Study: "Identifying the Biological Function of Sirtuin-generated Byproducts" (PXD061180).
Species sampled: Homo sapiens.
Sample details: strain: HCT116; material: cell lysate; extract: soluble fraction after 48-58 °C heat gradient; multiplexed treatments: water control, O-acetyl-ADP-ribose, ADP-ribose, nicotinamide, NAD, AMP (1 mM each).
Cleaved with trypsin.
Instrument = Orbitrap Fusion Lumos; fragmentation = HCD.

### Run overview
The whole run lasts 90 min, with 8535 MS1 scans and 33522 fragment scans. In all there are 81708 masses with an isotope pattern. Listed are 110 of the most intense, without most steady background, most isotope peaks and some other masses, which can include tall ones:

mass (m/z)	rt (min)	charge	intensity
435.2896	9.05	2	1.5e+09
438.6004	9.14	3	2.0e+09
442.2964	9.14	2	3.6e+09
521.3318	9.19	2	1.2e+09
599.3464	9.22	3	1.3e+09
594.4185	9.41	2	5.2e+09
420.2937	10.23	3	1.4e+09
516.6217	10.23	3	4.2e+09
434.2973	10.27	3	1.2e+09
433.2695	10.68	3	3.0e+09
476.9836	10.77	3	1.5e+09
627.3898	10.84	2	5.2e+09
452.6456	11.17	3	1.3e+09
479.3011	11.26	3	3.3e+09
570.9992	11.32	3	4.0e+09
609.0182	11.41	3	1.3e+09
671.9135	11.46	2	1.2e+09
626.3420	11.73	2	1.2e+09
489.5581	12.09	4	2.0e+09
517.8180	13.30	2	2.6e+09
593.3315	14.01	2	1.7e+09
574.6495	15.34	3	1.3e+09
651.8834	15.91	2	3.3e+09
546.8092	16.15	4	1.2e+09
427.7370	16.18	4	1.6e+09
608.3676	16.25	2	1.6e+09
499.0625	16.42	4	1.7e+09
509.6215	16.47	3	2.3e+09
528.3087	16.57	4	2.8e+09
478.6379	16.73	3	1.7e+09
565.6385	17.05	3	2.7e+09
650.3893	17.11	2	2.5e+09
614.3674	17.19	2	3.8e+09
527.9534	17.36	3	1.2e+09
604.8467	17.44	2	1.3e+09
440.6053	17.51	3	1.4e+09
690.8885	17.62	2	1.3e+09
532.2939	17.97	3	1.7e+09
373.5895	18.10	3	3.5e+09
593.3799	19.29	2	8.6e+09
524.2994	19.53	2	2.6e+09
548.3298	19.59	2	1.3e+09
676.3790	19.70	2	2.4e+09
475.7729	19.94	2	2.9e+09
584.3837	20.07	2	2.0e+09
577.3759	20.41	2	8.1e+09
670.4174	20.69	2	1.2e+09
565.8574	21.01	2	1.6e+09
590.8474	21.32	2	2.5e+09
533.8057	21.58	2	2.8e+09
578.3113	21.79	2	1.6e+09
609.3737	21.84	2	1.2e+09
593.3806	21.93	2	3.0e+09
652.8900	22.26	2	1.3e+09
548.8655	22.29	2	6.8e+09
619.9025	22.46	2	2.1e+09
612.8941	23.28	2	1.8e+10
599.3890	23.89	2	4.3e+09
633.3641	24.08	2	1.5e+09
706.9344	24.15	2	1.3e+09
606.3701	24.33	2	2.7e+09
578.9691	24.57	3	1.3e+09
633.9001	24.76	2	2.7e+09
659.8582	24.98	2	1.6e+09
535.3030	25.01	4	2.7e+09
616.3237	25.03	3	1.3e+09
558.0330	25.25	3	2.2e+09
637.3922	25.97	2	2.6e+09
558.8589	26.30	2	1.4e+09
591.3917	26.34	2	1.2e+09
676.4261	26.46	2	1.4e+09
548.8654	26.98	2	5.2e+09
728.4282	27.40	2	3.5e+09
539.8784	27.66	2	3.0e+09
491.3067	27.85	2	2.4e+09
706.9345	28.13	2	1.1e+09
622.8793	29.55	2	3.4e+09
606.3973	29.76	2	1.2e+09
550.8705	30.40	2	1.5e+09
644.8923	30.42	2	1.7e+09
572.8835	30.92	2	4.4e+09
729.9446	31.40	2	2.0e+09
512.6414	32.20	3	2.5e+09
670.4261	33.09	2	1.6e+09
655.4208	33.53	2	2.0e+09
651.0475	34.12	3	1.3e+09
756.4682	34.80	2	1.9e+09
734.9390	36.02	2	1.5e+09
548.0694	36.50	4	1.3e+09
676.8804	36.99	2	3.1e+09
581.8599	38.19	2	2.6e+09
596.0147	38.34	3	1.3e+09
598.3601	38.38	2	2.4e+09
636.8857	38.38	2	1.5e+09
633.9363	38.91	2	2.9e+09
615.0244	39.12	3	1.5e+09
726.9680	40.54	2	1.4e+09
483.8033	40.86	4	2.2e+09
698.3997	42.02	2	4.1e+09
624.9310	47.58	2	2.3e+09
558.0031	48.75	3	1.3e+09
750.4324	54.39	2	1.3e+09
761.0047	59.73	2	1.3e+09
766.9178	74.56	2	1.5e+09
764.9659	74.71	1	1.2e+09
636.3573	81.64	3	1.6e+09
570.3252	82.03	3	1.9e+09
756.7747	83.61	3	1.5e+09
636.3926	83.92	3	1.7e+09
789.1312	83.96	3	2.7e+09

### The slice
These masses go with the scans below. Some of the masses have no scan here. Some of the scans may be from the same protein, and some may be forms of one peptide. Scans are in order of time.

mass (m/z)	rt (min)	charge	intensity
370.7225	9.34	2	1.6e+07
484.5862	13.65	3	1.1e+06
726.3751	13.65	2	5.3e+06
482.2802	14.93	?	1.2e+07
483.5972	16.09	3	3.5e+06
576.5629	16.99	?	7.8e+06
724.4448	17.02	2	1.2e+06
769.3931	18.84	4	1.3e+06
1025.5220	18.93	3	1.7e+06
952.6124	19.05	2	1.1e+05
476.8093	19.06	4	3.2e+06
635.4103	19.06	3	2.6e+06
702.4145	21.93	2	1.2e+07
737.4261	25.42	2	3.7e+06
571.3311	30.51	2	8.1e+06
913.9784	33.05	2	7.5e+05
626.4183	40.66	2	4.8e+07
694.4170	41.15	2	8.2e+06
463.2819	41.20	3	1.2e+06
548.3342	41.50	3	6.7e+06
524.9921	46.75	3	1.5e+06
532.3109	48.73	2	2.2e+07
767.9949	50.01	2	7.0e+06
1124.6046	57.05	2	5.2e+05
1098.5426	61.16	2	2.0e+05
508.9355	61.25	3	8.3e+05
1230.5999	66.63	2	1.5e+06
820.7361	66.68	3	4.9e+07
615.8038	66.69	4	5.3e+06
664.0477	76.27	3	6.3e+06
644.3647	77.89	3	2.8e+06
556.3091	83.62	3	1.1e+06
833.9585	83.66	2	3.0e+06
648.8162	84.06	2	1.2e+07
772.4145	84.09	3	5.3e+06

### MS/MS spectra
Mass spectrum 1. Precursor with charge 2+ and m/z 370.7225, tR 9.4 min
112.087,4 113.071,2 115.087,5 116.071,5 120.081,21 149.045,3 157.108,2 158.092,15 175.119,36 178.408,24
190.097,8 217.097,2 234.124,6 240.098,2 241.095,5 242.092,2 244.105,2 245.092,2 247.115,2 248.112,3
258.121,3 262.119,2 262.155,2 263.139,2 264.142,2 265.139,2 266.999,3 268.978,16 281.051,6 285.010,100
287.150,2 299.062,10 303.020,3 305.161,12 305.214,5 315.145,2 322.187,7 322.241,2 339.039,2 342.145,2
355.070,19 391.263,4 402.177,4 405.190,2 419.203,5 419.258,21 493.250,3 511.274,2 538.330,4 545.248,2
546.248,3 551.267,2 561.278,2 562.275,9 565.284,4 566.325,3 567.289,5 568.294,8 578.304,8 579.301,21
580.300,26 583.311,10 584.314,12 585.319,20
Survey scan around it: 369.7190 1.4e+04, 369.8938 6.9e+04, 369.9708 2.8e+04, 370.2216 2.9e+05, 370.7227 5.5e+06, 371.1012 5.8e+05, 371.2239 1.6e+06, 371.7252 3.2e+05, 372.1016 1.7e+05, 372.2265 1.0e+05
Suggested sequence: no reliable match

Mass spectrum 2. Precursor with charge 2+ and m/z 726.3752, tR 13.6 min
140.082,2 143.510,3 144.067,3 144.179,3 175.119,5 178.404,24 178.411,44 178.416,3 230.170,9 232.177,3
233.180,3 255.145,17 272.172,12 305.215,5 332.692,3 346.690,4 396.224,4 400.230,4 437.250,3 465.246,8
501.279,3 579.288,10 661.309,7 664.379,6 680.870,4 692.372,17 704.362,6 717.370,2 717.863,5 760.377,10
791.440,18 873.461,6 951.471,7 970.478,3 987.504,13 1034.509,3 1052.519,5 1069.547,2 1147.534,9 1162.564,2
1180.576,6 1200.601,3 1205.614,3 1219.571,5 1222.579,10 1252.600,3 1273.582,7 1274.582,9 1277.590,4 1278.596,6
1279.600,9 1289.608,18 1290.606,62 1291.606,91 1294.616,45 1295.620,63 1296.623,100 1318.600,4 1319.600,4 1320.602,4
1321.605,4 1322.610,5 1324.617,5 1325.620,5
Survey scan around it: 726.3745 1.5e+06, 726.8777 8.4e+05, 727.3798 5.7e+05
Suggested sequence: [TMTpro]-C[Carbamidomethyl]NIVC[Carbamidomethyl]TQPR 0.99
Ion assignments:
- y1, 175.119
- y2-NH3, 255.145
- y2, 272.172
- cleaved tag, 305.215
- y3, 400.230
- a1, 437.250
- b1, 465.246
- y4, 501.279
- b2, 579.288
- y5, 661.309
- a3, 664.379
- b3, 692.372
- p-H2O++, 717.370
- p-NH3++, 717.863
- y6, 760.377
- b4, 791.440
- y7, 873.461
- b5, 951.471
- y8-NH3, 970.478
- y8, 987.504
- b6-H2O, 1034.509
- b6, 1052.519
- b7-H2O, 1162.564
- b7, 1180.576

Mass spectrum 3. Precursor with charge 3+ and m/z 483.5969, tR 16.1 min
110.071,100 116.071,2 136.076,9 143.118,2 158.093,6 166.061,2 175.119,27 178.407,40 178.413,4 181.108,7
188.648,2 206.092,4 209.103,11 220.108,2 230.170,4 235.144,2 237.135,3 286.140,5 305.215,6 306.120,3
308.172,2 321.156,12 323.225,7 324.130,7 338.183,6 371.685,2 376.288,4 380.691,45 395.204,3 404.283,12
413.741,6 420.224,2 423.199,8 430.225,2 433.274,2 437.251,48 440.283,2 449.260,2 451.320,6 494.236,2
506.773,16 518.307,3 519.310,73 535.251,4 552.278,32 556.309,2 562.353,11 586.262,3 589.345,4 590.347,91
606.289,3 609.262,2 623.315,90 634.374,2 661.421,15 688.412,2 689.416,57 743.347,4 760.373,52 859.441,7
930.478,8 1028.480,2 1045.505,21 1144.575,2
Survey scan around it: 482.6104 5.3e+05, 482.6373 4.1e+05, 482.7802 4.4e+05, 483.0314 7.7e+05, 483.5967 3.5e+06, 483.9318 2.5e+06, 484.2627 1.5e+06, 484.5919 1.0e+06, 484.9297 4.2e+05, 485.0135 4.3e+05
Suggested sequence: [TMTpro]-VDAVHADVYR 0.99
Ion assignments:
- immonium H, 110.071
- immonium Y, 136.076
- y1-NH3, 158.093
- y1, 175.119
- int. HA-CO, 181.108
- int. HA, 209.103
- int. VH, 237.135
- int. DAV, 286.140
- cleaved tag, 305.215
- int. AVH, 308.172
- y2-NH3, 321.156
- int. HAD, 324.130
- y2, 338.183
- y6-H2O++, 371.685
- a1, 376.288
- y6++, 380.691
- b1, 404.283
- b5++, 413.741
- y3-NH3, 420.224
- int. DAVH, 423.199
- y7++, 430.225
- y3, 437.251
- b6++, 449.260
- b7++, 506.773
- b2, 519.310
- y4-NH3, 535.251
- y4, 552.278
- b8++, 556.309
- a3, 562.353
- b3, 590.347
- y5-NH3, 606.289
- y5, 623.315
- a4, 661.421
- b4, 689.416
- y6-NH3, 743.347
- y6, 760.373
- y7, 859.441
- y8, 930.478
- y9-NH3, 1028.480
- y9, 1045.505

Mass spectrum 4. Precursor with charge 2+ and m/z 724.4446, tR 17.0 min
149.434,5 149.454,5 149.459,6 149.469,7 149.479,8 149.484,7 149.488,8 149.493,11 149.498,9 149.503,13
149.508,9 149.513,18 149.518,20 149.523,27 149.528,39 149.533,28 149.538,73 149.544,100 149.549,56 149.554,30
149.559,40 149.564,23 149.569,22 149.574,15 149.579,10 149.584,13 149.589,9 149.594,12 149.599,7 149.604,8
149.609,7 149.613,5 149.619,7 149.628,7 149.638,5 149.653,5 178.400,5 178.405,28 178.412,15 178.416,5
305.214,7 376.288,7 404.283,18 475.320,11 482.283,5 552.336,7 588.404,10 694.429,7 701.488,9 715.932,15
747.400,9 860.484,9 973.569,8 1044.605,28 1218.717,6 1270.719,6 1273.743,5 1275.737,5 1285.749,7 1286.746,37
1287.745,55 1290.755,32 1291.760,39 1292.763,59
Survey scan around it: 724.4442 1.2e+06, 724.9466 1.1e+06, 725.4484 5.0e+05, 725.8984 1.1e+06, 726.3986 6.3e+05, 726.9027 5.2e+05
Suggested sequence: [TMTpro]-VAIIHQHLGR 0.90
Ion assignments:
- cleaved tag, 305.214
- a1, 376.288
- b1, 404.283
- b2, 475.320
- y4, 482.283
- b7++, 552.336
- b3, 588.404
- b4, 701.488
- p-NH3++, 715.932
- y6, 747.400
- y7, 860.484
- y8, 973.569
- y9, 1044.605

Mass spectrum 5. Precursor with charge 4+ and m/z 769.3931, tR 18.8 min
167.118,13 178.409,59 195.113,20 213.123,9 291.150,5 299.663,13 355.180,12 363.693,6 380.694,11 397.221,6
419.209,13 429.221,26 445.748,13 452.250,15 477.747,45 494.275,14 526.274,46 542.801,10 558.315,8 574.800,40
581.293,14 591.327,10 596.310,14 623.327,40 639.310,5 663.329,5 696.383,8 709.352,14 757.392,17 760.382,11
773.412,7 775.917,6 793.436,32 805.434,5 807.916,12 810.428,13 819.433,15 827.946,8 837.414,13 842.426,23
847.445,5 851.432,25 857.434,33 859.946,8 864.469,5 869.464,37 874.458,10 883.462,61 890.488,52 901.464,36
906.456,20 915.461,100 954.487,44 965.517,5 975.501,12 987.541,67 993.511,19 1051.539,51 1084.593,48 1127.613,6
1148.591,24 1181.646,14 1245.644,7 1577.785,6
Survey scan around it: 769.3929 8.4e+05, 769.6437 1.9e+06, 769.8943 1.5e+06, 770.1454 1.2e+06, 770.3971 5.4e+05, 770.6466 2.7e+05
Suggested sequence: [TMTpro]-M[Oxidation]EQQPTRPPQTSQPPPPPPPM[Oxidation]PFR 0.99
Ion assignments:
- int. PP-CO, 167.118
- int. PP, 195.113
- y6++, 380.694
- y7-CH4SO++, 397.221
- y7++, 429.221
- y8-CH4SO++, 445.748
- b1, 452.250
- y8++, 477.747
- y9-CH4SO++, 494.275
- y9++, 526.274
- y10-CH4SO++, 542.801
- y10++, 574.800
- b2, 581.293
- y11-CH4SO++, 591.327
- b7++, 596.310
- y11++, 623.327
- int. PPQTSQ, 639.310
- y5, 663.329
- y6-CH4SO, 696.383
- b3, 709.352
- b10++, 757.392
- y6, 760.382
- b4-CH4SO, 773.412
- y7-CH4SO, 793.436
- b11++, 807.916
- b4, 837.414
- b12-H2O++, 842.426
- b12++, 851.432
- y7, 857.434
- y8-CH4SO, 890.488
- b13-H2O++, 906.456
- b13++, 915.461
- y8, 954.487
- y9-CH4SO, 987.541
- y9, 1051.539
- y10-CH4SO, 1084.593
- b7-CH4SO, 1127.613
- y10, 1148.591
- y11-CH4SO, 1181.646
- y11, 1245.644

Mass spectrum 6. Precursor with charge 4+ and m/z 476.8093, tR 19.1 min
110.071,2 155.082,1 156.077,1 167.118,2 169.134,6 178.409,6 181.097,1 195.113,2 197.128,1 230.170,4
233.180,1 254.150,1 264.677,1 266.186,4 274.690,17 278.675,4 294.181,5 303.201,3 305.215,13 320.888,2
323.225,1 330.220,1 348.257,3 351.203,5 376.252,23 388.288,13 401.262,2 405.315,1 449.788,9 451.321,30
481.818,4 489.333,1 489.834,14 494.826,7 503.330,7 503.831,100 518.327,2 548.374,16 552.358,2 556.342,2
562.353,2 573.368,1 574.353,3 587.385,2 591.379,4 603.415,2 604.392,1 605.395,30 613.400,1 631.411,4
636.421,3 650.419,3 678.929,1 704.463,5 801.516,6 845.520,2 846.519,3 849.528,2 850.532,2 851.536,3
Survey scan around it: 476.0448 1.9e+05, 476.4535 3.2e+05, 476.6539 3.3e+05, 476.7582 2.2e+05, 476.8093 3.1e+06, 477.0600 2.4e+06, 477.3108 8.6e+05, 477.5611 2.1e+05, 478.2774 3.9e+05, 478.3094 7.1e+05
Suggested sequence: [TMTpro]-APTK[TMTpro]PPVGPK[TMTpro] 0.99
Ion assignments:
- int. GP, 155.082
- int. PP-CO, 167.118
- int. PV-CO, 169.134
- int. PP, 195.113
- int. PV, 197.128
- int. PVG, 254.150
- y2++, 274.690
- int. PPV, 294.181
- y3++, 303.201
- cleaved tag, 305.215
- a1, 348.257
- int. PPVG, 351.203
- b1, 376.252
- y5++, 401.262
- y6++, 449.788
- y1, 451.321
- b4-H2O++, 494.826
- b4++, 503.831
- y2, 548.374
- b5++, 552.358
- b3-H2O, 556.342
- b3, 574.353
- y3-H2O, 587.385
- y3, 605.395
- int. PTK[TMTpro]-H2O, 613.400
- int. PTK[TMTpro], 631.411
- b7++, 650.419
- b8++, 678.929
- y4, 704.463
- y5, 801.516

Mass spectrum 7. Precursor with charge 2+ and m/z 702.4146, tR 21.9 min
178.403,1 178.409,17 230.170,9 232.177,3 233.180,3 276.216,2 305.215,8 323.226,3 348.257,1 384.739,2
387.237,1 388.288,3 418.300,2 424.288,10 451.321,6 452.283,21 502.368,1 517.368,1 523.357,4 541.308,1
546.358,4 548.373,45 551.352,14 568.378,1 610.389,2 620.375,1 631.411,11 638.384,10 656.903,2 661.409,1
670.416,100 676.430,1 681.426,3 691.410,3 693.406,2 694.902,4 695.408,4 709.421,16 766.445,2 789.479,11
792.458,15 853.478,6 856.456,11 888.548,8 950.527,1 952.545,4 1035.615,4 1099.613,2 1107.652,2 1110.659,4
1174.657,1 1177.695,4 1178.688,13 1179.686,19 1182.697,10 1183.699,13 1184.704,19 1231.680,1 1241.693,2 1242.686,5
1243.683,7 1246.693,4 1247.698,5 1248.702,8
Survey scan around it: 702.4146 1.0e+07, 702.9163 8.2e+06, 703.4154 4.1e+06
Suggested sequence: [TMTpro]-FVSAM[Oxidation]PK[TMTpro] 0.99
Ion assignments:
- cleaved tag, 305.215
- a1, 424.288
- y1, 451.321
- b1, 452.283
- a2, 523.357
- y2, 548.373
- b2, 551.352
- a3, 610.389
- b3-H2O, 620.375
- y3-CH4SO, 631.411
- b3, 638.384
- p-CH4SO++, 670.416
- a4, 681.426
- b4-H2O, 691.410
- p-H2O++, 693.406
- y3, 695.408
- b4, 709.421
- y4, 766.445
- y5-CH4SO, 789.479
- b5-CH4SO, 792.458
- y5, 853.478
- b5, 856.456
- y6-CH4SO, 888.548
- y6, 952.545

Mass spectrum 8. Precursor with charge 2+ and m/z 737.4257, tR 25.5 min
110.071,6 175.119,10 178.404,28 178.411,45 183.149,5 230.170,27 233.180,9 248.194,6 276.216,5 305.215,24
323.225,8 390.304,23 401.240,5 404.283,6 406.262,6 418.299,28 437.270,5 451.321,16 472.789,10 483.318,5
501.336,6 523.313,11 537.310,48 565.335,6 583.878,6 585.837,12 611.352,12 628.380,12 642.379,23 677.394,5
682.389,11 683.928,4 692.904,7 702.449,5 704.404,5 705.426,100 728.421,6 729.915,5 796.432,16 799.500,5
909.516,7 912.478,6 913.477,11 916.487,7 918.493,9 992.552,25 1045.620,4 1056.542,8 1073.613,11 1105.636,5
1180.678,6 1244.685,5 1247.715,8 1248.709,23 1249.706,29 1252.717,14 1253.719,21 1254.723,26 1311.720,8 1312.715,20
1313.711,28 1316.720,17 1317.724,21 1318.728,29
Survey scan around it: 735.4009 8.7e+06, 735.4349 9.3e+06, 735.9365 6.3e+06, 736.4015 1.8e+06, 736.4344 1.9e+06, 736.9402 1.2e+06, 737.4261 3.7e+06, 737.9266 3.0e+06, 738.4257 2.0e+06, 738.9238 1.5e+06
Suggested sequence: [TMTpro]-IM[Oxidation]INAC[Carbamidomethyl]K[TMTpro] 0.90
Ion assignments:
- cleaved tag, 305.215
- a1, 390.304
- b1, 418.299
- y1, 451.321
- b2-CH4SO, 501.336
- b2, 565.335
- y2, 611.352
- y3, 682.389
- p-CH4SO++, 705.426
- p-H2O++, 728.421
- y4, 796.432
- b5-CH4SO, 799.500
- y5, 909.516
- y6-CH4SO, 992.552
- y6, 1056.542

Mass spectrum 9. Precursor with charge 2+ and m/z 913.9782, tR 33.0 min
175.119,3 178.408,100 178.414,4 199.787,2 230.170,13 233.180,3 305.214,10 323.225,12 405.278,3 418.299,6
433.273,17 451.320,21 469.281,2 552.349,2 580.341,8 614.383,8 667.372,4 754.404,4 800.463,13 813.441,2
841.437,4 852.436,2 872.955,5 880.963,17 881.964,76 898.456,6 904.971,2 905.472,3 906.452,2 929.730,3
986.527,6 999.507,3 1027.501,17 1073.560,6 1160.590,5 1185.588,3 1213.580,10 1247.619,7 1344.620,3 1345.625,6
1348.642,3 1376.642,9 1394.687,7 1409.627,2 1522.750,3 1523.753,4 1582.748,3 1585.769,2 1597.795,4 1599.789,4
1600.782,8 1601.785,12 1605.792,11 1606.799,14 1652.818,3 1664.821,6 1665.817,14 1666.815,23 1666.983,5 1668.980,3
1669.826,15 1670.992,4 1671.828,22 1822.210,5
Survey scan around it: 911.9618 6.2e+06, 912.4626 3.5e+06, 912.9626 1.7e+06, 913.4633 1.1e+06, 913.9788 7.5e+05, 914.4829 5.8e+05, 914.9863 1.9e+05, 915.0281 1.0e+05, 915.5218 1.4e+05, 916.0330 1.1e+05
Suggested sequence: [TMTpro]-QFSSSGEWYK[TMTpro] 0.99
Ion assignments:
- cleaved tag, 305.214
- a1, 405.278
- b1, 433.273
- y1, 451.320
- a2, 552.349
- b2, 580.341
- y2, 614.383
- b3, 667.372
- b4, 754.404
- y3, 800.463
- a5, 813.441
- b5, 841.437
- b6, 898.456
- p-H2O++, 904.971
- p-NH3++, 905.472
- y5, 986.527
- a7, 999.507
- b7, 1027.501
- y6, 1073.560
- y7, 1160.590
- a8, 1185.588
- b8, 1213.580
- y8, 1247.619
- a9, 1348.642
- b9, 1376.642
- y9, 1394.687

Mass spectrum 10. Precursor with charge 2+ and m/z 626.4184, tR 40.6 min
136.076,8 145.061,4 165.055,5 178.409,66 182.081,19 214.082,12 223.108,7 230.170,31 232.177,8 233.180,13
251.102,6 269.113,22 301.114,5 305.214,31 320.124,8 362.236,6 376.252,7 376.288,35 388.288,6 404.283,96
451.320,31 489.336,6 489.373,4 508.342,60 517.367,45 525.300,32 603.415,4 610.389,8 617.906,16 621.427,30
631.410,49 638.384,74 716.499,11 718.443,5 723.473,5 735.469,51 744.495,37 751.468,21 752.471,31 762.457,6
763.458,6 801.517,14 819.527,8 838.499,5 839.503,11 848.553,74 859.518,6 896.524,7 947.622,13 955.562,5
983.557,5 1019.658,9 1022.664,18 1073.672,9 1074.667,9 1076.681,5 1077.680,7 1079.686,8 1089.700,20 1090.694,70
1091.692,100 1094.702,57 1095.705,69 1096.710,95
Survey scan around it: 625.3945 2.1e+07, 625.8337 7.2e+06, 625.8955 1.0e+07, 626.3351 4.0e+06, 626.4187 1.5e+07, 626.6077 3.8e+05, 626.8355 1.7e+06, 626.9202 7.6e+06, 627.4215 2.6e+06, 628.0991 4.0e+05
Suggested sequence: [TMTpro]-VLGGLGK[TMTpro] 0.90
Ion assignments:
- cleaved tag, 305.214
- a1, 376.288
- b1, 404.283
- y1, 451.320
- a2, 489.373
- y2, 508.342
- b2, 517.367
- y3-H2O, 603.415
- p-NH3++, 617.906
- y3, 621.427
- b4, 631.410
- a5, 716.499
- y5-NH3, 718.443
- y5, 735.469
- b5, 744.495
- b6, 801.517
- y6, 848.553

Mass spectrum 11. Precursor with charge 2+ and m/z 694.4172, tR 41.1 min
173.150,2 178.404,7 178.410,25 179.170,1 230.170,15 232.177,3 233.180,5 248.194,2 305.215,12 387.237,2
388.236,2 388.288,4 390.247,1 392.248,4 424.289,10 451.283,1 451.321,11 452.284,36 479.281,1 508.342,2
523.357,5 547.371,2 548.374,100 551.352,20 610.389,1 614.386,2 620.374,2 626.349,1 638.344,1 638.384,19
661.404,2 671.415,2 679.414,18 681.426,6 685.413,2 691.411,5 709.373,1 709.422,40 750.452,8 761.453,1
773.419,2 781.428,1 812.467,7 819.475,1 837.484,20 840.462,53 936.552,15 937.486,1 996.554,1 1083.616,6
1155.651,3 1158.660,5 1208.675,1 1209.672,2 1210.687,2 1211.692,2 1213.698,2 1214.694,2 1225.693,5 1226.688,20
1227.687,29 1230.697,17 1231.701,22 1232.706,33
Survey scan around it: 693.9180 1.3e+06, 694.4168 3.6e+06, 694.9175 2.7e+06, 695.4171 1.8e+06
Relative to scan 7, the neutral mass is about 15.99 Da lighter. The peaks in common include that scan's b1, b2, b3, b4, y1 and y2. Moved by the same mass: scan 7's b5 to 840.462, y3 to 679.414, y4 to 750.452, y5 to 837.484, y6 to 936.552.
Suggested sequence: [TMTpro]-FVSAMPK[TMTpro] 0.99
Ion assignments:
- cleaved tag, 305.215
- a1, 424.289
- y1, 451.321
- b1, 452.284
- a2, 523.357
- y2, 548.374
- b2, 551.352
- a3, 610.389
- b3-H2O, 620.374
- b3, 638.384
- y3-H2O, 661.404
- y3, 679.414
- a4, 681.426
- p-H2O++, 685.413
- b4-H2O, 691.411
- b4, 709.422
- y4, 750.452
- a5, 812.467
- y5-H2O, 819.475
- y5, 837.484
- b5, 840.462
- y6, 936.552

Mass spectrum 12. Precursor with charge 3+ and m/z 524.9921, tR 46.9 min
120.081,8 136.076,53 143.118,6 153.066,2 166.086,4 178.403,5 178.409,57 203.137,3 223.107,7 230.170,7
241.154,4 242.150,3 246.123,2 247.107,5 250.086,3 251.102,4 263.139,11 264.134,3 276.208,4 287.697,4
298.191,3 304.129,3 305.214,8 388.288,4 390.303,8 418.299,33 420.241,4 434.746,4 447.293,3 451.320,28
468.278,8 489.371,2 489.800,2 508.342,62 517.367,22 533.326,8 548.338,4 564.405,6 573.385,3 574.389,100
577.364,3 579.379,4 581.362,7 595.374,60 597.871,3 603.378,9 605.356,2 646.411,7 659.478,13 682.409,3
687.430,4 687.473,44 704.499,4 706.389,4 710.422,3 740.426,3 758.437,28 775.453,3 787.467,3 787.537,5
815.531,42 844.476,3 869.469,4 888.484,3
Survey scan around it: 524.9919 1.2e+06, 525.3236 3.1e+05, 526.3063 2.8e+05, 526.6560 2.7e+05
Suggested sequence: [TMTpro]-LVGLQYSGK[TMTpro] 0.99
Ion assignments:
- immonium Y, 136.076
- int. YS-CO, 223.107
- int. LQ, 242.150
- int. YS, 251.102
- y3++, 298.191
- cleaved tag, 305.214
- a1, 390.303
- b1, 418.299
- y5-H2O++, 434.746
- y1, 451.320
- a2, 489.371
- y2, 508.342
- b2, 517.367
- b3, 574.389
- y3-H2O, 577.364
- y3, 595.374
- a4, 659.478
- b4, 687.473
- y4-H2O, 740.426
- y4, 758.437
- a5, 787.537
- b5, 815.531
- y5-NH3, 869.469

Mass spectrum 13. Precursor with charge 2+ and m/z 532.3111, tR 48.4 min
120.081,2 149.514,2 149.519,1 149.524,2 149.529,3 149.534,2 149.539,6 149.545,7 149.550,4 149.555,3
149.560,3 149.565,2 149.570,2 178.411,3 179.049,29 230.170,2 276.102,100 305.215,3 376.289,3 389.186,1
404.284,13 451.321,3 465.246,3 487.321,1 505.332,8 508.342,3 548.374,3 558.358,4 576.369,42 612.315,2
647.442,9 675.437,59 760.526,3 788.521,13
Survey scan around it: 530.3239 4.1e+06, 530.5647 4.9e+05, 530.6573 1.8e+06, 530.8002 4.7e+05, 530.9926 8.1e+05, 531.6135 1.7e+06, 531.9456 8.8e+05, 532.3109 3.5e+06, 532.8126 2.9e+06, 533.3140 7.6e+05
Suggested sequence: [TMTpro]-VTAVIPC[Carbamidomethyl] 0.99
Ion assignments:
- y1, 179.049
- y2, 276.102
- cleaved tag, 305.215
- a1, 376.289
- y3, 389.186
- b1, 404.284
- b2-H2O, 487.321
- b2, 505.332
- a3, 548.374
- b3-H2O, 558.358
- b3, 576.369
- a4, 647.442
- b4, 675.437
- a5, 760.526
- b5, 788.521

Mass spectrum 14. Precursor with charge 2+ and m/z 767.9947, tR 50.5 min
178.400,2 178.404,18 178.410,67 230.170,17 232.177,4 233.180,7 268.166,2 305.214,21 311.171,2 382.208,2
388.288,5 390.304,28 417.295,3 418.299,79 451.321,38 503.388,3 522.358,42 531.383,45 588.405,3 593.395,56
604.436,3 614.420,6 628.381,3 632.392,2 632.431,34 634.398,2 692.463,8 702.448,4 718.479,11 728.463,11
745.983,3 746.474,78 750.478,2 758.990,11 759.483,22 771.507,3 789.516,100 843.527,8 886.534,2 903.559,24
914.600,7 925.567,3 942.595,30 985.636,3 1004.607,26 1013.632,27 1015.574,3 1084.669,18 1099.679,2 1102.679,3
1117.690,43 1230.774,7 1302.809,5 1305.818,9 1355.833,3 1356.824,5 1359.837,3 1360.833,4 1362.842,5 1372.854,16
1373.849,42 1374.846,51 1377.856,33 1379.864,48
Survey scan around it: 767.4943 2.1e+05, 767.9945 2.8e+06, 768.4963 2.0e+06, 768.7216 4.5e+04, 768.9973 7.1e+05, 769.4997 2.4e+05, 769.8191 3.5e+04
Suggested sequence: [TMTpro]-ILTNPVAAK[TMTpro] 0.99
Ion assignments:
- int. PVA, 268.166
- cleaved tag, 305.214
- int. NPV, 311.171
- int. NPVA, 382.208
- a1, 390.304
- b1, 418.299
- y1, 451.321
- a2, 503.388
- y2, 522.358
- b2, 531.383
- y3, 593.395
- a3, 604.436
- b3-H2O, 614.420
- b3, 632.431
- y4, 692.463
- a4, 718.479
- b4-H2O, 728.463
- b4, 746.474
- p-H2O++, 758.990
- p-NH3++, 759.483
- y5, 789.516
- b5, 843.527
- y6-NH3, 886.534
- y6, 903.559
- a6, 914.600
- b6-NH3, 925.567
- b6, 942.595
- a7, 985.636
- y7, 1004.607
- b7, 1013.632
- b8, 1084.669
- y8-H2O, 1099.679
- y8, 1117.690

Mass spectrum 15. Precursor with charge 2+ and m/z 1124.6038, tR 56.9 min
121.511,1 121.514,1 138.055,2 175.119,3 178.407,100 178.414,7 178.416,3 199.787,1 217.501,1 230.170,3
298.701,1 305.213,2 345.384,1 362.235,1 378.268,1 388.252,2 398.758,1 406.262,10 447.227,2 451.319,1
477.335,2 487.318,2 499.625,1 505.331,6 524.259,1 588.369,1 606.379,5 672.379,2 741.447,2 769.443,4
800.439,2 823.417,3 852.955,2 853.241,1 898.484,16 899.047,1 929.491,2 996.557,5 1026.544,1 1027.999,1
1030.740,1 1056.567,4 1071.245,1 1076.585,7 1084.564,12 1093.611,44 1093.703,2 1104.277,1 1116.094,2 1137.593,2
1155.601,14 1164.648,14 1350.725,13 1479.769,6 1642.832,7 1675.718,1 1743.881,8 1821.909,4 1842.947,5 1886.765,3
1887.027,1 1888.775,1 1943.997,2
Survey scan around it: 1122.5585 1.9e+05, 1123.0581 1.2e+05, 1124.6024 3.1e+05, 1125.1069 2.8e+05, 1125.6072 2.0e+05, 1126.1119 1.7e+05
Suggested sequence: [TMTpro]-TVTYEWAPPVQNQALAR 0.99
Ion assignments:
- y1, 175.119
- cleaved tag, 305.213
- a1, 378.268
- b1, 406.262
- a2, 477.335
- b2-H2O, 487.318
- b2, 505.331
- b3-H2O, 588.369
- b3, 606.379
- y6, 672.379
- a4, 741.447
- b4, 769.443
- y7, 800.439
- b5, 898.484
- y9, 996.557
- a6, 1056.567
- y10-NH3, 1076.585
- b6, 1084.564
- y10, 1093.611
- p-NH3++, 1116.094
- b7-H2O, 1137.593
- b7, 1155.601
- y11, 1164.648
- y12, 1350.725
- y13, 1479.769
- y14, 1642.832
- y15, 1743.881
- y16, 1842.947

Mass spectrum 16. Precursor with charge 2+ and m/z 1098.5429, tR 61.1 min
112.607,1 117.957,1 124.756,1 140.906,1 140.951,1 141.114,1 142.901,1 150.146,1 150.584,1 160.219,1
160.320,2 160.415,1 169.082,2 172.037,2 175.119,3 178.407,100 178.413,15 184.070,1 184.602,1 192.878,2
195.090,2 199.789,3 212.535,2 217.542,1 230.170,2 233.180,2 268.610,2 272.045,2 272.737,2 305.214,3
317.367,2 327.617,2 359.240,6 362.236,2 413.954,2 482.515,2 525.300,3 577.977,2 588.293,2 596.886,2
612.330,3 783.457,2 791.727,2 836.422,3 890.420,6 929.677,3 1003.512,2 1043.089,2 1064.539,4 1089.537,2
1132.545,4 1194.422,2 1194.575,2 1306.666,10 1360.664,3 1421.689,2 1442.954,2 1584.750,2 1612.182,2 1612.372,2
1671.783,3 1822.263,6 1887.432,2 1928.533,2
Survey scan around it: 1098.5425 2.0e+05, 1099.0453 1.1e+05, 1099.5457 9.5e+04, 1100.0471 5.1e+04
Suggested sequence: [TMTpro]-GYSYDLEVEQAYDLAR 0.99
Ion assignments:
- y1, 175.119
- cleaved tag, 305.214
- y3, 359.240
- b1, 362.236
- b2, 525.300
- y10-H2O++, 588.293
- b3, 612.330
- y7, 836.422
- b5, 890.420
- b6, 1003.512
- y9, 1064.539
- p-H2O++, 1089.537
- b7, 1132.545
- y11, 1306.666
- b9, 1360.664
- y12, 1421.689
- y13, 1584.750
- y14, 1671.783

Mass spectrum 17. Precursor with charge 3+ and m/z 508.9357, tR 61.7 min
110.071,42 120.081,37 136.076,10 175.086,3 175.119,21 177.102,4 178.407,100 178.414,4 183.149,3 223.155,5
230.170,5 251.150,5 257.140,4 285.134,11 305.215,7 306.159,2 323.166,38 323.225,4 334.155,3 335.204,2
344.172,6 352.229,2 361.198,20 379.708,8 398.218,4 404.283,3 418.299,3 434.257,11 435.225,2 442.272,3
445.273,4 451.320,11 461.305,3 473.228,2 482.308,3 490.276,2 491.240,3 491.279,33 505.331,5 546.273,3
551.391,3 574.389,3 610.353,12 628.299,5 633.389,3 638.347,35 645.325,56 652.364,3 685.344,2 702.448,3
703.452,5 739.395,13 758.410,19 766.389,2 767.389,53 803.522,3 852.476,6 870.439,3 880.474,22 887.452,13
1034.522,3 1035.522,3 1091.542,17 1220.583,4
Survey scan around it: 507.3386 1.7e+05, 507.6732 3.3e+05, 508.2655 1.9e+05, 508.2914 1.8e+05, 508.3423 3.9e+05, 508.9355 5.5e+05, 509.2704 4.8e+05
Suggested sequence: [TMTpro]-EGFELHFWR 0.99
Ion assignments:
- immonium H, 110.071
- immonium F, 120.081
- y1, 175.119
- int. LH-CO, 223.155
- int. LH, 251.150
- int. HF-CO, 257.140
- int. HF, 285.134
- cleaved tag, 305.215
- int. FW-CO, 306.159
- y4++, 323.166
- int. FW, 334.155
- y2-NH3, 344.172
- y2, 361.198
- y5++, 379.708
- int. LHF, 398.218
- b1, 434.257
- y6-H2O++, 435.225
- y3-NH3, 491.240
- b2, 491.279
- y8++, 546.273
- a3, 610.353
- y4-NH3, 628.299
- b3, 638.347
- y4, 645.325
- a4, 739.395
- y5, 758.410
- b4, 767.389
- a5, 852.476
- b5, 880.474
- y6, 887.452
- y7, 1034.522
- y7 isotope, 1035.522
- y8, 1091.542

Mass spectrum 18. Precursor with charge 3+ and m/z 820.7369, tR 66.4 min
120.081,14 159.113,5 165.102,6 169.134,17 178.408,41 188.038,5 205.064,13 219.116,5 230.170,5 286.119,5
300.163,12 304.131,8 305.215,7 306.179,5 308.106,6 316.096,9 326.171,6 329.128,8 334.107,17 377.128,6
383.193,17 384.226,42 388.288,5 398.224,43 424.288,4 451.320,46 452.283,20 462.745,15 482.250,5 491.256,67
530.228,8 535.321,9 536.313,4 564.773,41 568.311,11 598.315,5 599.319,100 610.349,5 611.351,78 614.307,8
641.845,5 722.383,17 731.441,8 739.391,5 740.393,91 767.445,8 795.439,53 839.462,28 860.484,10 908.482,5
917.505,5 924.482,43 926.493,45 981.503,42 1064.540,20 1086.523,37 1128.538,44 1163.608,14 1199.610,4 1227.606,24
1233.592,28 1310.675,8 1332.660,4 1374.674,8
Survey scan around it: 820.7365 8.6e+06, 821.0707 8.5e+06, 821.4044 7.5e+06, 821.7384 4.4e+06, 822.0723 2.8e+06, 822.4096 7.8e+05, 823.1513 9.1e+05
Suggested sequence: [TMTpro]-FM[Oxidation]PVEGM[Oxidation]VFC[Carbamidomethyl]SVEC[Carbamidomethyl]K[TMTpro] 0.99
Ion assignments:
- immonium F, 120.081
- int. GM[Oxidation], 205.064
- int. GM[Oxidation]V, 304.131
- cleaved tag, 305.215
- y2++, 306.179
- int. FC[Carbamidomethyl], 308.106
- int. EGM[Oxidation]-H2O, 316.096
- int. PVE, 326.171
- int. EGM[Oxidation], 334.107
- int. PVEG, 383.193
- a1, 424.288
- y1, 451.320
- b1, 452.283
- int. PVEGM[Oxidation], 530.228
- b2-CH4SO, 535.321
- b2, 599.319
- y2, 611.351
- y3-H2O, 722.383
- b4-CH4SO, 731.441
- y3, 740.393
- a4, 767.445
- b4, 795.439
- y4, 839.462
- b5-CH4SO, 860.484
- y5-H2O, 908.482
- b6-CH4SO, 917.505
- b5, 924.482
- y5, 926.493
- b6, 981.503
- b7-CH4SO, 1064.540
- y6, 1086.523
- b7, 1128.538
- b8-CH4SO, 1163.608
- a8, 1199.610
- b8, 1227.606
- y7, 1233.592
- b9-CH4SO, 1310.675
- y8, 1332.660
- b9, 1374.674

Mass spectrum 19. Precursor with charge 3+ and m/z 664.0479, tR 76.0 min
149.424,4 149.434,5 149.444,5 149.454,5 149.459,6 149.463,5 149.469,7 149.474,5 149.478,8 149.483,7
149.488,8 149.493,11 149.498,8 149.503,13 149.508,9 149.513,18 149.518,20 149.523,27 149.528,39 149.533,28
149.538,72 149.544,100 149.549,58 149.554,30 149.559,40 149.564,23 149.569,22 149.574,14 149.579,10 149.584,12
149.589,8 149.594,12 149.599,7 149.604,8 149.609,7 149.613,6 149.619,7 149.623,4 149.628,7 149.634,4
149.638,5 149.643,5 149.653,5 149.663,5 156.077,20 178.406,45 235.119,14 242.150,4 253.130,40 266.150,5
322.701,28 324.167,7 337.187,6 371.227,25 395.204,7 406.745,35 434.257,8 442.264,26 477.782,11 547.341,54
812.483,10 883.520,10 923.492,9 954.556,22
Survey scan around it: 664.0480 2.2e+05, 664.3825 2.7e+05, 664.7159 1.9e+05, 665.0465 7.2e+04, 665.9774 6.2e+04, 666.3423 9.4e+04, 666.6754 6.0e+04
Suggested sequence: [TMTpro]-ELPPAAAIGATSLVAAPH 0.99
Ion assignments:
- y1, 156.077
- y2-H2O, 235.119
- y2, 253.130
- y3, 324.167
- y4, 395.204
- b1, 434.257
- b2, 547.341
- b5, 812.483
- b6, 883.520
- y10, 923.492
- b7, 954.556

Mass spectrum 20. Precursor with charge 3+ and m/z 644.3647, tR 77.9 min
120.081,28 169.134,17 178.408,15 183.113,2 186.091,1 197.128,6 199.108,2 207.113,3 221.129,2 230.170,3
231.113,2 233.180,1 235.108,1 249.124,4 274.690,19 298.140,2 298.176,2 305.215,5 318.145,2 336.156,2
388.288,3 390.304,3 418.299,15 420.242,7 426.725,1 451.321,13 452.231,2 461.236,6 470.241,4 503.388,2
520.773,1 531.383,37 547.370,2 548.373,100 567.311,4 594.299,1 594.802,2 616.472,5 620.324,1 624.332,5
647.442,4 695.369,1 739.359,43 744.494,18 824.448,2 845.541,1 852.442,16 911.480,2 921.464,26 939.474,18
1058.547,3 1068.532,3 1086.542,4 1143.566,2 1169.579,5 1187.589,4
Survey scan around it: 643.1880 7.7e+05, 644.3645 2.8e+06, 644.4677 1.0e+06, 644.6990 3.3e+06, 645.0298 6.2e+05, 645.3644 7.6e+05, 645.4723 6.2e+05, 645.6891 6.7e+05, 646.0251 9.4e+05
Suggested sequence: [TMTpro]-DFGDLSFTPVPK[TMTpro] 0.99
Ion assignments:
- immonium F, 120.081
- int. PV-CO, 169.134
- int. PV, 197.128
- int. TP, 199.108
- int. SF-CO, 207.113
- int. FT-CO, 221.129
- int. FT-H2O, 231.113
- int. SF, 235.108
- int. FT, 249.124
- y2++, 274.690
- int. TPV, 298.176
- cleaved tag, 305.215
- int. SFT-H2O, 318.145
- int. SFT, 336.156
- b1, 420.242
- y1, 451.321
- y2, 548.373
- b2, 567.311
- b3, 624.332
- y3, 647.442
- b4, 739.359
- y4, 744.494
- a5, 824.448
- y5, 845.541
- b5, 852.442
- a6, 911.480
- b6-H2O, 921.464
- b6, 939.474
- a7, 1058.547
- b7-H2O, 1068.532
- b7, 1086.542
- b8-H2O, 1169.579
- b8, 1187.589

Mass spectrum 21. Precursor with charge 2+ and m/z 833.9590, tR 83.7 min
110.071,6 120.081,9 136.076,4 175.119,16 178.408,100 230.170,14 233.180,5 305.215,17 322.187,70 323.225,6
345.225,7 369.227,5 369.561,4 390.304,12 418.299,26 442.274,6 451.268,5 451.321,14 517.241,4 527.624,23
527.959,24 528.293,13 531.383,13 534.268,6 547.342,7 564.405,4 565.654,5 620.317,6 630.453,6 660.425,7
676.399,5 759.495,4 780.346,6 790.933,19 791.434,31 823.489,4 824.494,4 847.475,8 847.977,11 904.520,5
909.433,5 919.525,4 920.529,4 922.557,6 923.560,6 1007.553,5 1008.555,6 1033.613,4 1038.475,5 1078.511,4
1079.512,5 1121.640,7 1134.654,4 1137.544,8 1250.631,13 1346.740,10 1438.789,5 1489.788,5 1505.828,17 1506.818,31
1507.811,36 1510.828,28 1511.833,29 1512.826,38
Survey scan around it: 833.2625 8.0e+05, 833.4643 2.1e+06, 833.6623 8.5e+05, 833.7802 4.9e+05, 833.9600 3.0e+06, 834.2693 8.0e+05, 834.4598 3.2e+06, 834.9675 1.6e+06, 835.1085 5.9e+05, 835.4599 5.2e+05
Suggested sequence: [TMTpro]-ILVEC[Carbamidomethyl]LTPDFR 0.99
Ion assignments:
- immonium F, 120.081
- y1, 175.119
- cleaved tag, 305.215
- y2, 322.187
- a1, 390.304
- b1, 418.299
- y4-NH3, 517.241
- b2, 531.383
- y4, 534.268
- b3, 630.453
- b4, 759.495
- b5, 919.525
- b5 isotope, 920.529

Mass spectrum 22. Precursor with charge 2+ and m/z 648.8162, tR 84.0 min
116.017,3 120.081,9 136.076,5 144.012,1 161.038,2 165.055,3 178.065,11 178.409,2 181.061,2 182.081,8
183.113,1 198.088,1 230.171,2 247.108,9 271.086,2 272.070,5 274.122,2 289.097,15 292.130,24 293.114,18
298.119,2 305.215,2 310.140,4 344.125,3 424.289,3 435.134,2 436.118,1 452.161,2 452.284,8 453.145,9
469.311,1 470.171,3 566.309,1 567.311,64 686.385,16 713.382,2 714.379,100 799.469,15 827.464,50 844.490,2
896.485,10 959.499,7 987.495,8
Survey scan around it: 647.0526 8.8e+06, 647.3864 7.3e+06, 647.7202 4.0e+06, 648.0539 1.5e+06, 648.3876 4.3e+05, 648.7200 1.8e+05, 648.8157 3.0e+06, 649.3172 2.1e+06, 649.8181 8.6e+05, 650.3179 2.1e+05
Suggested sequence: [TMTpro]-FDFLC[Carbamidomethyl]QY 0.99
Ion assignments:
- immonium F, 120.081
- immonium Y, 136.076
- y1, 182.081
- int. LC[Carbamidomethyl], 274.122
- int. C[Carbamidomethyl]Q, 289.097
- y2-H2O, 292.130
- y2-NH3, 293.114
- cleaved tag, 305.215
- y2, 310.140
- a1, 424.289
- y3-H2O, 452.161
- b1, 452.284
- y3-NH3, 453.145
- y3, 470.171
- b2, 567.311
- a3, 686.385
- b3, 714.379
- a4, 799.469
- b4, 827.464
- a5, 959.499
- b5, 987.495

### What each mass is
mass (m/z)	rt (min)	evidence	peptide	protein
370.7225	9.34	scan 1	unknown	-
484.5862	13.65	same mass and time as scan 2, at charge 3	[TMTpro]-C[Carbamidomethyl]NIVC[Carbamidomethyl]TQPR	DHX29
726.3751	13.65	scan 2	[TMTpro]-C[Carbamidomethyl]NIVC[Carbamidomethyl]TQPR	DHX29
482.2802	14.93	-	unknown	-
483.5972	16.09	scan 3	[TMTpro]-VDAVHADVYR	NCAPH
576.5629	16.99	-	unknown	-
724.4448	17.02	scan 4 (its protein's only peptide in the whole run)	[TMTpro]-VAIIHQHLGR	BRAP (rests on one peptide)
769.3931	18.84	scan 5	[TMTpro]-M[Oxidation]EQQPTRPPQTSQPPPPPPPM[Oxidation]PFR	EAF1
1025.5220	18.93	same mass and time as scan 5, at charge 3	[TMTpro]-M[Oxidation]EQQPTRPPQTSQPPPPPPPM[Oxidation]PFR	EAF1
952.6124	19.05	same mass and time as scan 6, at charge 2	[TMTpro]-APTK[TMTpro]PPVGPK[TMTpro]	EAF1
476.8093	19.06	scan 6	[TMTpro]-APTK[TMTpro]PPVGPK[TMTpro]	EAF1
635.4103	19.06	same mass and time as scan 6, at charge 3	[TMTpro]-APTK[TMTpro]PPVGPK[TMTpro]	EAF1
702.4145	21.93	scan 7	[TMTpro]-FVSAM[Oxidation]PK[TMTpro]	GAPVD1
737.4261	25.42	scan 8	[TMTpro]-IM[Oxidation]INAC[Carbamidomethyl]K[TMTpro]	PRPS2 (or a close relative)
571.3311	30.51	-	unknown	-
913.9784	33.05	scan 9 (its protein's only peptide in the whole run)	[TMTpro]-QFSSSGEWYK[TMTpro]	SLU7 (rests on one peptide)
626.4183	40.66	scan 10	[TMTpro]-VLGGLGK[TMTpro]	NCAPH
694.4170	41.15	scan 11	[TMTpro]-FVSAMPK[TMTpro]	GAPVD1
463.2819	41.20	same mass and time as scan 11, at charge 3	[TMTpro]-FVSAMPK[TMTpro]	GAPVD1
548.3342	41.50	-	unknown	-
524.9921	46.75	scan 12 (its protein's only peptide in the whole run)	[TMTpro]-LVGLQYSGK[TMTpro]	ARL8B (or a close relative) (rests on one peptide)
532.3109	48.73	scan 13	[TMTpro]-VTAVIPC[Carbamidomethyl]	PRPS2 (or a close relative)
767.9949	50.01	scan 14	[TMTpro]-ILTNPVAAK[TMTpro]	TES
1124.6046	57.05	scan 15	[TMTpro]-TVTYEWAPPVQNQALAR	TES
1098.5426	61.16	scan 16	[TMTpro]-GYSYDLEVEQAYDLAR	PSMB5
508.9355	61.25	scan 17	[TMTpro]-EGFELHFWR	TES
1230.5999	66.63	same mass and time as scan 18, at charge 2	[TMTpro]-FM[Oxidation]PVEGM[Oxidation]VFC[Carbamidomethyl]SVEC[Carbamidomethyl]K[TMTpro]	TES
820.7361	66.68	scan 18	[TMTpro]-FM[Oxidation]PVEGM[Oxidation]VFC[Carbamidomethyl]SVEC[Carbamidomethyl]K[TMTpro]	TES
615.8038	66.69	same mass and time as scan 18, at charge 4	[TMTpro]-FM[Oxidation]PVEGM[Oxidation]VFC[Carbamidomethyl]SVEC[Carbamidomethyl]K[TMTpro]	TES
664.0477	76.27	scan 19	[TMTpro]-ELPPAAAIGATSLVAAPH	GAPVD1
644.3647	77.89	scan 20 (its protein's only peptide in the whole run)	[TMTpro]-DFGDLSFTPVPK[TMTpro]	ARG2 (rests on one peptide)
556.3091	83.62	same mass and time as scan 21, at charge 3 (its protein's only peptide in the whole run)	[TMTpro]-ILVEC[Carbamidomethyl]LTPDFR	LIAS (rests on one peptide)
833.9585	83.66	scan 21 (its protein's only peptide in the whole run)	[TMTpro]-ILVEC[Carbamidomethyl]LTPDFR	LIAS (rests on one peptide)
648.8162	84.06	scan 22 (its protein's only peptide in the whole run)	[TMTpro]-FDFLC[Carbamidomethyl]QY	OLA1 (rests on one peptide)
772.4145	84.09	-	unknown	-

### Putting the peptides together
- Scans 3 and 10: 2 peptides of Condensin complex subunit 2 (NCAPH, Q15003). These scans cover residues 169-185 of its 741 residues.
- Scans 5 and 6: 2 peptides of ELL-associated factor 1 (EAF1, Q96JC9). These scans cover residues 123-156 of its 268 residues.
- Scans 7, 11 and 19: 2 peptides of GTPase-activating protein and VPS9 domain-containing protein 1 (GAPVD1, Q14C86). These scans cover residues 928-945 and 982-988 of its 1478 residues.
- Scans 8 and 13: 2 peptides of Ribose-phosphate pyrophosphokinase 2 (PRPS2, P11908). These scans cover residues 72-78 and 85-91 of its 318 residues. Each could also come from a close relative.
- Scans 14, 15, 17 and 18: 4 peptides of Testin (TES, Q9UGI8). These scans cover residues 30-38, 93-101, 108-124 and 403-417 of its 421 residues.